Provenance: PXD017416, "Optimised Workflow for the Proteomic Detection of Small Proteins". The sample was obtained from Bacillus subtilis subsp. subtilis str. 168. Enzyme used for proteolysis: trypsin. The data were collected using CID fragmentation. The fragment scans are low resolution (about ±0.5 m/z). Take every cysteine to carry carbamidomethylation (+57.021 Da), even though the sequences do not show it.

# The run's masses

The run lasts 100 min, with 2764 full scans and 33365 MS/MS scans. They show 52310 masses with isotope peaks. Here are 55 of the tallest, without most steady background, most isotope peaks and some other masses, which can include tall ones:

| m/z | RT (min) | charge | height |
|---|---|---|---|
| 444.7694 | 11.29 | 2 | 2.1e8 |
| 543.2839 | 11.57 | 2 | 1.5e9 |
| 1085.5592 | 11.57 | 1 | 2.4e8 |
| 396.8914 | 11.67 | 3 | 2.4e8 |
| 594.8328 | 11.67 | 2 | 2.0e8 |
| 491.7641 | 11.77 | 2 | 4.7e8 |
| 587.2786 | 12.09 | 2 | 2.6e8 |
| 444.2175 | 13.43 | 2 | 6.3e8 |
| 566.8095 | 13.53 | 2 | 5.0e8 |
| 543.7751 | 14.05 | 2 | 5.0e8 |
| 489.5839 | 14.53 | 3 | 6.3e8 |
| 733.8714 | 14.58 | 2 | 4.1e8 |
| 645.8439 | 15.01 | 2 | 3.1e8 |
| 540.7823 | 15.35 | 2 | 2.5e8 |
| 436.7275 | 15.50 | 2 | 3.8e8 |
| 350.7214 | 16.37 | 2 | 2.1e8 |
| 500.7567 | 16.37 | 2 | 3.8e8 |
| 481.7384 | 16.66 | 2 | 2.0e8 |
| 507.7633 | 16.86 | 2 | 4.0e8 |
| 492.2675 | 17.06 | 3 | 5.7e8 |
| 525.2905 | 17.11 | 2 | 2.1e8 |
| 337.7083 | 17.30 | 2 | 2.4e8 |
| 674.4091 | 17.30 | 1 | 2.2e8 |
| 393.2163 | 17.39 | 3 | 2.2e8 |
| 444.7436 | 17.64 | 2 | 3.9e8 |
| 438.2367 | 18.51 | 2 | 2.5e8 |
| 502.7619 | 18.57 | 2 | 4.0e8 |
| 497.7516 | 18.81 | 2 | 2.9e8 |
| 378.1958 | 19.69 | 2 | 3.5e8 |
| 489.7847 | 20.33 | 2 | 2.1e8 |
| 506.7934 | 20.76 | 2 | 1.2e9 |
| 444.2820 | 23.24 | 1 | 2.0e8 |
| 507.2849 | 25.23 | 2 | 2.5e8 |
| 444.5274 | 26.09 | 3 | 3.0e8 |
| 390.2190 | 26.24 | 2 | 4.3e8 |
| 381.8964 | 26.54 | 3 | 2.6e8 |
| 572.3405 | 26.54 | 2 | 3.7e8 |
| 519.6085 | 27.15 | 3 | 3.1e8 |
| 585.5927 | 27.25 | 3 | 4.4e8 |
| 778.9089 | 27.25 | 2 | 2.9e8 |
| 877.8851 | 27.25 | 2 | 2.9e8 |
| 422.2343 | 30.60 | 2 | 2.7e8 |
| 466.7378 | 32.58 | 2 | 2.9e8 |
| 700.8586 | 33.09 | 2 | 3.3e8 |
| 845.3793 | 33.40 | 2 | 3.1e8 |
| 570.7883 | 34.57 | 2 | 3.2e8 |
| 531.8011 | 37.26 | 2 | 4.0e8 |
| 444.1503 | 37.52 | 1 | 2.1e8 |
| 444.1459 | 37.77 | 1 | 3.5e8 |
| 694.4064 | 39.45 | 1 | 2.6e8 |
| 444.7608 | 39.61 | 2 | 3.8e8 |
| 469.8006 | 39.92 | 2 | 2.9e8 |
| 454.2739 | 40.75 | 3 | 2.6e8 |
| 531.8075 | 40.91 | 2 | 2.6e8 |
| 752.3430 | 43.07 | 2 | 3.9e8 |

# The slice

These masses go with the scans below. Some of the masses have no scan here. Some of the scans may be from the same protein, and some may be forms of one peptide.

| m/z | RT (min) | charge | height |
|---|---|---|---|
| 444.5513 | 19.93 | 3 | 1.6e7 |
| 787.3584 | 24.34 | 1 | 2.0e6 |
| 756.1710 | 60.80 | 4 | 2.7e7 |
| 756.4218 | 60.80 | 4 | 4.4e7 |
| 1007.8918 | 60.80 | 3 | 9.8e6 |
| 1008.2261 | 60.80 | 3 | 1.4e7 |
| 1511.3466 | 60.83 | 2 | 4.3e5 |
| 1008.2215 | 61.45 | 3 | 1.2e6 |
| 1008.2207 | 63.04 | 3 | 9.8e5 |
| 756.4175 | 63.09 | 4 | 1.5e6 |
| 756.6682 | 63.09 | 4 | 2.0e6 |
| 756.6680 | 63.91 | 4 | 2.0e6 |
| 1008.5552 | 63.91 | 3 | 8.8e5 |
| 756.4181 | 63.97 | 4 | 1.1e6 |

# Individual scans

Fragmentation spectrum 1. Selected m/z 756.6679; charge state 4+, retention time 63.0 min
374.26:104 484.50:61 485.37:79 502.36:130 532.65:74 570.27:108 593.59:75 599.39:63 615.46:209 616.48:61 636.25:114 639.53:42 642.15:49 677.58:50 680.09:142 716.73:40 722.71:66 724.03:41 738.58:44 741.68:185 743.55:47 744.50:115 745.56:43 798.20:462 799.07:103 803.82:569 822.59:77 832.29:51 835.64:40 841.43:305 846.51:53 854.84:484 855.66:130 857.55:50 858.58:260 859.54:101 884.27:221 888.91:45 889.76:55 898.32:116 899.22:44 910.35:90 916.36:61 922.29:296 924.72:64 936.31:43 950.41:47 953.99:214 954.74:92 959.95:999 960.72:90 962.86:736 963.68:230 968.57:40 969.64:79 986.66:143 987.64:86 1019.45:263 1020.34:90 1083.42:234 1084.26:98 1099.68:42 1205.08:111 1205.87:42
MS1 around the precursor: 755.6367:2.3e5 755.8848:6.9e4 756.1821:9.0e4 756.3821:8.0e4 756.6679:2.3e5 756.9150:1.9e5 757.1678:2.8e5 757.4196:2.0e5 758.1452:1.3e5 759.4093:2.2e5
Plausible peptides: {"LAGGKLVLSKEGAEQ[Deamidated]IISEIQNQ[Deamidated]LQNLK": "35%", "LAGGKLVLSKEGAEQ[Deamidated]IISEIQN[Deamidated]QLQNLK": "20%", "LAGGKLVLSKEGAEQIISEIQNQ[Deamidated]LQNLK as its M+1 isotope": "20%"}
Source protein: Transition state regulatory protein AbrB (abrB, P08874), if the peptide is right
Peak identities (first sequence): 959.95 (b27^3), 962.86 (b19^2), 803.82 (b23^3), 854.84 (b17^2), 841.43 (b24^3 or y7-NH3), 922.29 (b26^3 or y25-H2O^3), 858.58 (y7), 884.27 (b25^3), 615.46 (y5), 986.66 (y8), 502.36 (y4), 744.50 (y6), 1205.08 (b23^2), 374.26 (y3), 859.54 (y7+i), 987.64 (y8+i), 969.64 (y8-NH3), 485.37 (y4-NH3), 822.59 (b9-NH3), 616.48 (y5+i), 677.58 (b14^2), 745.56 (y6+i), 1099.68 (y9), 639.53 (b7), 968.57 (y8-H2O)

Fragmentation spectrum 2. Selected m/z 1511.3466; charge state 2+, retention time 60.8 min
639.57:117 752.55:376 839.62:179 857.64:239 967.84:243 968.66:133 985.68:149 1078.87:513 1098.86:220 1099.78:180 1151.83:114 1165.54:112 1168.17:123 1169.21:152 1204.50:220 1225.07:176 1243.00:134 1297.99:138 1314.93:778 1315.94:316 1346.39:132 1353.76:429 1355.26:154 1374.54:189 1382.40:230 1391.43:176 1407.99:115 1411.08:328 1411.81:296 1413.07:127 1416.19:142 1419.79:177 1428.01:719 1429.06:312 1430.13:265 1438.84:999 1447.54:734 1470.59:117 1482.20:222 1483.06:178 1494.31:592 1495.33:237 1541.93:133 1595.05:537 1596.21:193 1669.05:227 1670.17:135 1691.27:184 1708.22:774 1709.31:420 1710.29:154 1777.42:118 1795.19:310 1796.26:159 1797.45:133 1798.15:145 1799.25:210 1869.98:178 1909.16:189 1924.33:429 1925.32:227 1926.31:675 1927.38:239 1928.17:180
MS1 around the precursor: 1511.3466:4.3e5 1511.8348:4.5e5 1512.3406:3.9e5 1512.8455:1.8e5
Plausible peptides: {"LAGGKLVLSKEGAEQIISEIQNQLQNLK": "99%"}
Source protein: Transition state regulatory protein AbrB (abrB, P08874)
Peak identities: 1314.93 (y11), 1708.22 (b17), 1428.01 (y12), 1926.31 (y17), 1595.05 (b16), 1078.87 (b11-H2O), 1924.33 (b19), 1709.31 (b17+i), 752.55 (b8), 1315.94 (y11+i), 1429.06 (y12+i), 1795.19 (b18), 967.84 (b10), 857.64 (y7), 1927.38 (y17+i), 1925.32 (b19+i), 1669.05 (y14), 1204.50 (b23^2), 1098.86 (y9), 1596.21 (b16+i), 1909.16 (y17-NH3), 1099.78 (y9+i), 839.62 (b9 or y7-H2O), 1225.07 (b13), 1796.26 (b18+i), 985.68 (y8), 1798.15 (y15), 1670.17 (y14+i), 639.57 (b7)

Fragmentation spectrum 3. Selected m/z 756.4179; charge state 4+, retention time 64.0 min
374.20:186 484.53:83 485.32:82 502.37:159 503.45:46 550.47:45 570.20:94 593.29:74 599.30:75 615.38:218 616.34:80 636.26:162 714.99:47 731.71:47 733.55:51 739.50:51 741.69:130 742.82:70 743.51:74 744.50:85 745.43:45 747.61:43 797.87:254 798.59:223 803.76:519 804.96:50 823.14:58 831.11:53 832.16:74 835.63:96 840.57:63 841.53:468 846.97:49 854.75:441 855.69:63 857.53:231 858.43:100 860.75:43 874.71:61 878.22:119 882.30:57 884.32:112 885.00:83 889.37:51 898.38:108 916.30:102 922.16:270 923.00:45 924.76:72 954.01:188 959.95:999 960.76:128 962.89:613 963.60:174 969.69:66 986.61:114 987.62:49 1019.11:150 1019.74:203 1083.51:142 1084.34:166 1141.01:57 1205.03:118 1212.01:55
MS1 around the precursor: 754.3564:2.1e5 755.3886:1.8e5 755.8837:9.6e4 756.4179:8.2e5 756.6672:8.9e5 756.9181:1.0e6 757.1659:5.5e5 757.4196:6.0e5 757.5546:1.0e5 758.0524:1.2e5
Plausible peptides: {"LAGGKLVLSKEGAEQIISEIQ[Deamidated]NQLQNLK": "50%", "LAGGKLVLSKEGAEQIISEIQNQ[Deamidated]LQNLK": "20%", "LAGGKLVLSKEGAEQIISEIQN[Deamidated]QLQNLK": "15%", "LAGGKLVLSKEGAEQIISEIQNQLQ[Deamidated]NLK": "5%"}
The doubt is over which residue is modified.
Source protein: Transition state regulatory protein AbrB (abrB, P08874)
Peak identities (first sequence): 959.95 (b27^3), 962.89 (b19^2), 803.76 (b23^3), 841.53 (b24^3), 854.75 (b17^2), 857.53 (y7), 615.38 (y5), 374.20 (y3), 502.37 (y4), 1019.11 (b20^2), 1083.51 (b21^2 or y19-H2O^2), 741.69 (b15^2), 1205.03 (b23^2), 986.61 (y8), 898.38 (b18^2), 858.43 (y7+i), 835.63 (y14^2), 570.20 (b17^3), 484.53 (b10^2), 616.34 (y5+i), 743.51 (y6), 840.57 (y7-NH3), 987.62 (y8+i), 714.99 (y12^2), 503.45 (y4+i), 550.47 (y9^2)

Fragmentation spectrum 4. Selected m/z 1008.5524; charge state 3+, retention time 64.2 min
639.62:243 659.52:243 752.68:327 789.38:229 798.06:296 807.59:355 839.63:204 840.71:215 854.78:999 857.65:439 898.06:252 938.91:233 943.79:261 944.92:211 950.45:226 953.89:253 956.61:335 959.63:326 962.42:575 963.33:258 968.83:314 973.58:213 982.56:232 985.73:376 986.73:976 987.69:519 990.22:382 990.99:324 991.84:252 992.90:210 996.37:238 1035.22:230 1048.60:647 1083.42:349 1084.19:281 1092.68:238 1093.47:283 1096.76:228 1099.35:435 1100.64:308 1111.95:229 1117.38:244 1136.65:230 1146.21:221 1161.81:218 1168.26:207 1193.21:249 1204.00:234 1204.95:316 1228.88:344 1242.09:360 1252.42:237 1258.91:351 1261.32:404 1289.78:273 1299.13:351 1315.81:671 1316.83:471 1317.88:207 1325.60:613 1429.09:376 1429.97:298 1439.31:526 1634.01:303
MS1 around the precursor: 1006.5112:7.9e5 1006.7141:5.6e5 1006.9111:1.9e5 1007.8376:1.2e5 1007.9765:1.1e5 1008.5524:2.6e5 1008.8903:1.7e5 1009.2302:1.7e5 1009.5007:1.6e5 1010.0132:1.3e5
Plausible peptides: {"LAGGKLVLSKEGAEQIISEIQ[Deamidated]NQLQNLK as its M+1 isotope": "20%", "LAGGKLVLSKEGAEQIISEIQ[Deamidated]NQLQ[Deamidated]NLK": "10%", "LAGGKLVLSKEGAEQ[Deamidated]IISEIQ[Deamidated]NQLQNLK": "10%", "LAGGKLVLSKEGAEQIISEIQNQ[Deamidated]LQ[Deamidated]NLK": "5%"}
Source protein: Transition state regulatory protein AbrB (abrB, P08874), if the peptide is right
Peak identities (first sequence): 854.78 (b17^2), 986.73 (y8), 1315.81 (y11), 1325.60 (b25^2), 987.69 (y8+i), 1316.83 (y11+i), 857.65 (y7), 1261.32 (b24^2), 1429.09 (y12), 1242.09 (y22^2), 1299.13 (y23^2), 1228.88 (y10), 752.68 (b8), 1204.95 (b23^2), 1429.97 (y12+i), 798.06 (b16^2), 898.06 (b18^2), 639.62 (b7), 1092.68 (y19^2), 1252.42 (b24-H2O^2), 1096.76 (b11), 839.63 (b9 or y7-H2O)

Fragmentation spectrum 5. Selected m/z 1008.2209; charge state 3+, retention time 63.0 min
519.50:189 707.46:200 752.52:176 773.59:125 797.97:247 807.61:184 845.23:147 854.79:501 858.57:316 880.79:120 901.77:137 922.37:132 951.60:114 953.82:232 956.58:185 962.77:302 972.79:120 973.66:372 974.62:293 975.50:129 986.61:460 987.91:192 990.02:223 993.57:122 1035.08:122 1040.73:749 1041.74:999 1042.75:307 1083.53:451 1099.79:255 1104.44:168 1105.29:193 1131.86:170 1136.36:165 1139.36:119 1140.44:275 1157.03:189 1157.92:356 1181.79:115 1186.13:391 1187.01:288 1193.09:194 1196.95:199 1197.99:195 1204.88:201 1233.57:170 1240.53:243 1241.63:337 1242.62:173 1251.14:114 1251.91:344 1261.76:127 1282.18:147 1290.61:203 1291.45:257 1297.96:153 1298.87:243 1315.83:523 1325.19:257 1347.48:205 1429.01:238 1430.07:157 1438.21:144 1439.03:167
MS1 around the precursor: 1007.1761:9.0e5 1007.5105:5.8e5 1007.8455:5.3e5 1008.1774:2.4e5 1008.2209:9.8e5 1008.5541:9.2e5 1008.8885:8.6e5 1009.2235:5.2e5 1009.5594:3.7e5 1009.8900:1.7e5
Plausible peptides: {"LAGGKLVLSKEGAEQIISEIQNQ[Deamidated]LQNLK": "30%", "LAGGKLVLSKEGAEQIISEIQN[Deamidated]QLQNLK": "25%", "LAGGKLVLSKEGAEQIISEIQNQLQ[Deamidated]NLK": "15%", "LAGGKLVLSKEGAEQIISEIQ[Deamidated]NQLQNLK": "15%"}
The doubt is over which residue is modified.
Source protein: Transition state regulatory protein AbrB (abrB, P08874)
Peak identities (first sequence): 1315.83 (y11), 854.79 (b17^2), 986.61 (y8), 1083.53 (b21^2), 858.57 (y7), 962.77 (b19^2), 1140.44 (b22^2), 1099.79 (y9), 1298.87 (y23^2 or y11-NH3), 1429.01 (y12), 1204.88 (b23^2), 1193.09 (y21^2), 1439.03 (b27^2), 1136.36 (y20^2), 1430.07 (y12+i)

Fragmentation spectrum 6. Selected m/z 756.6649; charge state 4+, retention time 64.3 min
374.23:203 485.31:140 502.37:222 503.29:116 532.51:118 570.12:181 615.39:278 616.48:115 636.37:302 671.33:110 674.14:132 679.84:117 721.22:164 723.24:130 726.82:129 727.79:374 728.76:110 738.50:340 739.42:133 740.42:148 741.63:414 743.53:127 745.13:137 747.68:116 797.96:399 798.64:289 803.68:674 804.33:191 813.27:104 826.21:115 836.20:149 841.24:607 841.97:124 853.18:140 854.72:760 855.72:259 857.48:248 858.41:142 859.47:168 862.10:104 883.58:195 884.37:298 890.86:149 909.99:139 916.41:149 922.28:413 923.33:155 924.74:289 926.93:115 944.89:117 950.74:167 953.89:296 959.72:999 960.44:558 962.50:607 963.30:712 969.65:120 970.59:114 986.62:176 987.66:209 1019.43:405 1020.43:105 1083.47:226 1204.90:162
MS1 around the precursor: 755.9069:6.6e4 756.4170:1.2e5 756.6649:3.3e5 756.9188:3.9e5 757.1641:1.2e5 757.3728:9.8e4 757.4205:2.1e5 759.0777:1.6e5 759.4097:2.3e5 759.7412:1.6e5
Plausible peptides: {"LAGGKLVLSKEGAEQIISEIQ[Deamidated]N[Deamidated]QLQNLK": "25%", "LAGGKLVLSKEGAEQIISEIQNQ[Deamidated]LQ[Deamidated]NLK": "15%", "LAGGKLVLSKEGAEQIISEIQNQ[Deamidated]LQNLK as its M+1 isotope": "10%", "LAGGKLVLSKEGAEQIISEIQ[Deamidated]NQ[Deamidated]LQNLK": "10%"}
Source protein: Transition state regulatory protein AbrB (abrB, P08874), if the peptide is right
Peak identities (first sequence): 854.72 (b17^2), 962.50 (b19^2), 741.63 (b15^2), 1019.43 (b20^2), 797.96 (b16^2), 615.39 (y5), 502.37 (y4), 987.66 (y8), 374.23 (y3), 836.20 (y14^2), 743.53 (y6), 616.48 (y5+i)

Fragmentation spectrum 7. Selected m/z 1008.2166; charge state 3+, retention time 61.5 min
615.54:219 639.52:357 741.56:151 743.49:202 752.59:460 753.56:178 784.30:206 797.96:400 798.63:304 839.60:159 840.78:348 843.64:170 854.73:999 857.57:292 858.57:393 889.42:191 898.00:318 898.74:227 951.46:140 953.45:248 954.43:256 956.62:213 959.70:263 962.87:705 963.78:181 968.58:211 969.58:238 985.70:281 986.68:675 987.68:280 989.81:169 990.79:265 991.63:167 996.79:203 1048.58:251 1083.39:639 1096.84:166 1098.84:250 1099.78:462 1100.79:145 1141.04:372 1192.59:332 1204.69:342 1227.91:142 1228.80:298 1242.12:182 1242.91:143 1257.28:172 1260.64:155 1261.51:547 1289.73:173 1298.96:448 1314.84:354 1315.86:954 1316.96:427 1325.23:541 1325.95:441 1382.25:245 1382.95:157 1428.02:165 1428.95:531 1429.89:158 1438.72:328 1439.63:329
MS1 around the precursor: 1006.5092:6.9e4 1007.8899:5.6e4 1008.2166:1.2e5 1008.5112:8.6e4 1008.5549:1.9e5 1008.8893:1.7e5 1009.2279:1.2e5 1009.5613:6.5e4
Compared with scan 2, this peptide measures about 0.95 Da heavier. Recurring here: that scan's b7, b8 and b23^2.
Plausible peptides: {"LAGGKLVLSKEGAEQIISEIQN[Deamidated]QLQNLK": "55%", "LAGGKLVLSKEGAEQIISEIQ[Deamidated]NQLQNLK": "25%", "LAGGKLVLSKEGAEQIISEIQNQ[Deamidated]LQNLK": "10%"}
The doubt is over which residue is modified.
Source protein: Transition state regulatory protein AbrB (abrB, P08874)
Peak identities (first sequence): 854.73 (b17^2), 1315.86 (y11), 962.87 (b19^2), 986.68 (y8), 1083.39 (b21^2), 1261.51 (b24^2), 1325.23 (b25^2), 1428.95 (y12), 1099.78 (y9), 752.59 (b8), 1298.96 (y23^2), 1316.96 (y11+i), 797.96 (b16^2), 858.57 (y7), 1141.04 (b22^2), 639.52 (b7), 1204.69 (b23^2), 1192.59 (y21^2), 898.00 (b18^2), 1228.80 (y10), 987.68 (y8+i), 615.54 (y5), 743.49 (y6), 753.56 (b8+i), 1096.84 (b11), 839.60 (b9), 1429.89 (y12+i), 741.56 (b15^2), 1100.79 (y9+i)

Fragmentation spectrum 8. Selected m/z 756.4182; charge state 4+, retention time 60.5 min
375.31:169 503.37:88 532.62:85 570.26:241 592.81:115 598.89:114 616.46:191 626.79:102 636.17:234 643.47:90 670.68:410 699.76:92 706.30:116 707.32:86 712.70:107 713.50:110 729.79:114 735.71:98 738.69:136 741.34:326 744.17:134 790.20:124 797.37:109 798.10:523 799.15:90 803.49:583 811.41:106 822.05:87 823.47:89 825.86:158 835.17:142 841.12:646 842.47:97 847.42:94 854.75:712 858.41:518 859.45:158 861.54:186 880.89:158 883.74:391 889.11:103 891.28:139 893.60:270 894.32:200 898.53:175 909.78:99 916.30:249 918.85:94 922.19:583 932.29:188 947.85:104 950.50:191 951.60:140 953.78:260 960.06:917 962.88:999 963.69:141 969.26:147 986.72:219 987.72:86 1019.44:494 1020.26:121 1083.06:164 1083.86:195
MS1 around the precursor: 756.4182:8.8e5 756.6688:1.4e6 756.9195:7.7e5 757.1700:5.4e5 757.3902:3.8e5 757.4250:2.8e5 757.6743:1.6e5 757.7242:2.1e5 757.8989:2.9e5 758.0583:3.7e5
Plausible peptides: {"LAGGKLVLSKEGAEQIISEIQNQLQN[Deamidated]LK": "60%", "LAGGKLVLSKEGAEQIISEIQNQLQ[Deamidated]NLK": "25%"}
The doubt is over which residue is modified.
Source protein: Transition state regulatory protein AbrB (abrB, P08874)
Peak identities (first sequence): 962.88 (b19^2), 854.75 (b17^2), 841.12 (b24^3), 803.49 (b23^3), 798.10 (b16^2), 858.41 (y7), 1019.44 (b20^2), 883.74 (b25^3), 741.34 (b15^2), 986.72 (y8), 616.46 (y5), 375.31 (y3), 859.45 (y7+i), 503.37 (y4), 987.72 (y8+i)

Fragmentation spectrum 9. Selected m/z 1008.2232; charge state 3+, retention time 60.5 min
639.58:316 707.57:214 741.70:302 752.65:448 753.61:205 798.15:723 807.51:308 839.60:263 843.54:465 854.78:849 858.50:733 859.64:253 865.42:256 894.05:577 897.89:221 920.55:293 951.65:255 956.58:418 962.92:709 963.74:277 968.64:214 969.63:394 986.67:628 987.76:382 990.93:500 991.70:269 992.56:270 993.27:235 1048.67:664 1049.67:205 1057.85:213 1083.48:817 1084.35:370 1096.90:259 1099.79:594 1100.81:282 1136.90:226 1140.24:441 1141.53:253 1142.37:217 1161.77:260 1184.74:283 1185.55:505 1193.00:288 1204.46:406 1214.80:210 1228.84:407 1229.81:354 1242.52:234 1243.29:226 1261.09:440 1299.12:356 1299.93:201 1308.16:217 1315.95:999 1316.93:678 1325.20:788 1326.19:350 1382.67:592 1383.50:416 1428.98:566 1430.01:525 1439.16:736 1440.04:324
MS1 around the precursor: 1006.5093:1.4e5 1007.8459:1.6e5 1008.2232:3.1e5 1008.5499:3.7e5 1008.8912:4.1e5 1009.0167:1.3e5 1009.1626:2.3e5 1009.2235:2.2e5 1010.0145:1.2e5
Plausible peptides: {"LAGGKLVLSKEGAEQIISEIQNQ[Deamidated]LQNLK": "45%", "LAGGKLVLSKEGAEQIISEIQNQLQ[Deamidated]NLK": "20%", "LAGGKLVLSKEGAEQIISEIQN[Deamidated]QLQNLK": "20%", "LAGGKLVLSKEGAEQIISEIQNQLQN[Deamidated]LK": "10%"}
The doubt is over which residue is modified.
Source protein: Transition state regulatory protein AbrB (abrB, P08874)
Peak identities (first sequence): 1315.95 (y11), 854.78 (b17^2), 1083.48 (b21^2), 1439.16 (b27^2), 858.50 (y7), 798.15 (b16^2), 962.92 (b19^2), 1316.93 (y11+i), 986.67 (y8), 1099.79 (y9), 1382.67 (b26^2), 1428.98 (y12), 1430.01 (y12+i), 752.65 (b8), 1140.24 (b22^2), 1228.84 (y10), 987.76 (y8+i), 1299.12 (y23^2), 1229.81 (y10+i), 639.58 (b7), 741.70 (b15^2), 1193.00 (y21^2), 1100.81 (y9+i), 839.60 (b9), 1096.90 (b11), 859.64 (y7+i), 1242.52 (y22^2), 968.64 (y8-H2O), 753.61 (b8+i)

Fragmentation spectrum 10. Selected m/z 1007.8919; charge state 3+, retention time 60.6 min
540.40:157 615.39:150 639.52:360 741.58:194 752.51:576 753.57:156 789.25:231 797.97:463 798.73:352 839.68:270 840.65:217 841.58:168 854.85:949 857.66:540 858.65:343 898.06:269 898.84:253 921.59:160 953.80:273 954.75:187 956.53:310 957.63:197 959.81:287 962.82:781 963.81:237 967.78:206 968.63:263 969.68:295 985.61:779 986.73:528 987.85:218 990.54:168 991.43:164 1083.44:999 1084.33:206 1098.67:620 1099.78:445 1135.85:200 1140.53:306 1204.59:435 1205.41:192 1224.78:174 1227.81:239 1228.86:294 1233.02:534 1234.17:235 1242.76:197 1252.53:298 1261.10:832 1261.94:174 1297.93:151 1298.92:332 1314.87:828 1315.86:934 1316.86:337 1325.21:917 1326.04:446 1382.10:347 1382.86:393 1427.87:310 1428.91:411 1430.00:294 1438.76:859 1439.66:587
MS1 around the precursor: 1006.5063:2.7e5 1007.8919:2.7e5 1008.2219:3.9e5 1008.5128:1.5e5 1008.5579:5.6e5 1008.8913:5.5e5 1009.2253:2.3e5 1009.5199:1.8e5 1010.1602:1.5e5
The same neutral mass as scan 2, in a different charge state and at about the same time. Shared peaks include that scan's b10, b13, b23^2, y7, y8, y9, y11 and y12.
Plausible peptides: {"LAGGKLVLSKEGAEQIISEIQNQLQNLK": "99%"}
Source protein: Transition state regulatory protein AbrB (abrB, P08874)
Peak identities: 1083.44 (b21^2), 854.85 (b17^2), 1325.21 (b25^2), 1438.76 (b27^2), 1261.10 (b24^2), 1314.87 (y11), 962.82 (b19^2), 985.61 (y8), 1098.67 (y9), 752.51 (b8), 857.66 (y7), 986.73 (y8+i), 797.97 (b16^2), 1099.78 (y9+i), 1204.59 (b23^2), 639.52 (b7), 1382.10 (b26^2), 858.65 (y7+i), 1427.87 (y12), 1140.53 (b22^2), 839.68 (b9), 898.06 (b18^2), 968.63 (y8-NH3), 1227.81 (y10), 789.25 (b16-H2O^2 or y21-H2O^3), 967.78 (b10), 1135.85 (y20^2 or b12-H2O), 741.58 (b15^2), 1224.78 (b13), 540.40 (b6), 753.57 (b8+i), 615.39 (y5)

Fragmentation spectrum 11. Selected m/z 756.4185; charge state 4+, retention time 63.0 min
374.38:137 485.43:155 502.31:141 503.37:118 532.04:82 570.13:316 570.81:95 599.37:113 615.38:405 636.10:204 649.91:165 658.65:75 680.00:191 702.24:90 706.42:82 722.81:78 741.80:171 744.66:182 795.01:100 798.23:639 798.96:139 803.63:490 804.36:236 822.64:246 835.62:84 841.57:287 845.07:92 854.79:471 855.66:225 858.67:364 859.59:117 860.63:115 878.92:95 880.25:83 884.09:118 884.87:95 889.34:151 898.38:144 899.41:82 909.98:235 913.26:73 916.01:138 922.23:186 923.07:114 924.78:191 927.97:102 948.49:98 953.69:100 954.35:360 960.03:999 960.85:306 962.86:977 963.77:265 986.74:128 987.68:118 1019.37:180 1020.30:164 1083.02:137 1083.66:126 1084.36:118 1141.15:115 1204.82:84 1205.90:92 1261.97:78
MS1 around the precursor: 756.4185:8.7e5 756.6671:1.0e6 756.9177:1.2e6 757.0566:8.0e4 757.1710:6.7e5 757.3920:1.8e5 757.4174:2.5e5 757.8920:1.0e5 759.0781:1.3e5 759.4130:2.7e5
Relative to scan 10, this peptide measures about 0.99 Da heavier. Recurring here: scan 10's b15^2, b16^2, b17^2, b18^2, b19^2, b23^2 and y5.
Plausible peptides: {"LAGGKLVLSKEGAEQIISEIQNQ[Deamidated]LQNLK": "65%", "LAGGKLVLSKEGAEQIISEIQN[Deamidated]QLQNLK": "20%"}
The doubt is over which residue is modified.
Source protein: Transition state regulatory protein AbrB (abrB, P08874)
Peak identities (first sequence): 962.86 (b19^2), 798.23 (b16^2), 803.63 (b23^3), 854.79 (b17^2), 615.38 (y5), 858.67 (y7), 570.13 (b17^3), 841.57 (y7-NH3 or b24^3), 744.66 (y6), 1019.37 (b20^2), 741.80 (b15^2), 485.43 (y4-NH3), 889.34 (b18-H2O^2), 898.38 (b18^2), 502.31 (y4), 374.38 (y3), 986.74 (y8), 859.59 (y7+i), 835.62 (y14^2), 1204.82 (b23^2), 722.81 (b21^3), 658.65 (y11^2)

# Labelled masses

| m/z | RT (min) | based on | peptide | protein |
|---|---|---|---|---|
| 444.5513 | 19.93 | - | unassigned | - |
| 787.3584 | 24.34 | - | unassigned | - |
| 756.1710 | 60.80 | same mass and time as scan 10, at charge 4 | LAGGKLVLSKEGAEQIISEIQNQLQNLK | abrB |
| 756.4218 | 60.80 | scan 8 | LAGGKLVLSKEGAEQIISEIQNQLQN[Deamidated]LK (site uncertain) | abrB |
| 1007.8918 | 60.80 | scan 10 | LAGGKLVLSKEGAEQIISEIQNQLQNLK | abrB |
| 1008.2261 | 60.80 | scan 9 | LAGGKLVLSKEGAEQIISEIQNQ[Deamidated]LQNLK (site uncertain) | abrB |
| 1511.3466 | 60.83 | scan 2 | LAGGKLVLSKEGAEQIISEIQNQLQNLK | abrB |
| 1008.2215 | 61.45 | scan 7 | LAGGKLVLSKEGAEQIISEIQN[Deamidated]QLQNLK (site uncertain) | abrB |
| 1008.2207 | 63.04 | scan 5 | LAGGKLVLSKEGAEQIISEIQNQ[Deamidated]LQNLK (site uncertain) | abrB |
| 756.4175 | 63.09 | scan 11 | LAGGKLVLSKEGAEQIISEIQNQ[Deamidated]LQNLK (site uncertain) | abrB |
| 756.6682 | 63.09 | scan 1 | LAGGKLVLSKEGAEQ[Deamidated]IISEIQNQ[Deamidated]LQNLK (only a guess) | abrB, if the peptide is right |
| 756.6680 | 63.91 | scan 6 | LAGGKLVLSKEGAEQIISEIQ[Deamidated]N[Deamidated]QLQNLK (only a guess) | abrB, if the peptide is right |
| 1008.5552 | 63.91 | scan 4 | LAGGKLVLSKEGAEQIISEIQ[Deamidated]NQLQNLK as its M+1 isotope (only a guess) | abrB, if the peptide is right |
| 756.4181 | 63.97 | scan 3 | LAGGKLVLSKEGAEQIISEIQ[Deamidated]NQLQNLK (site uncertain) | abrB |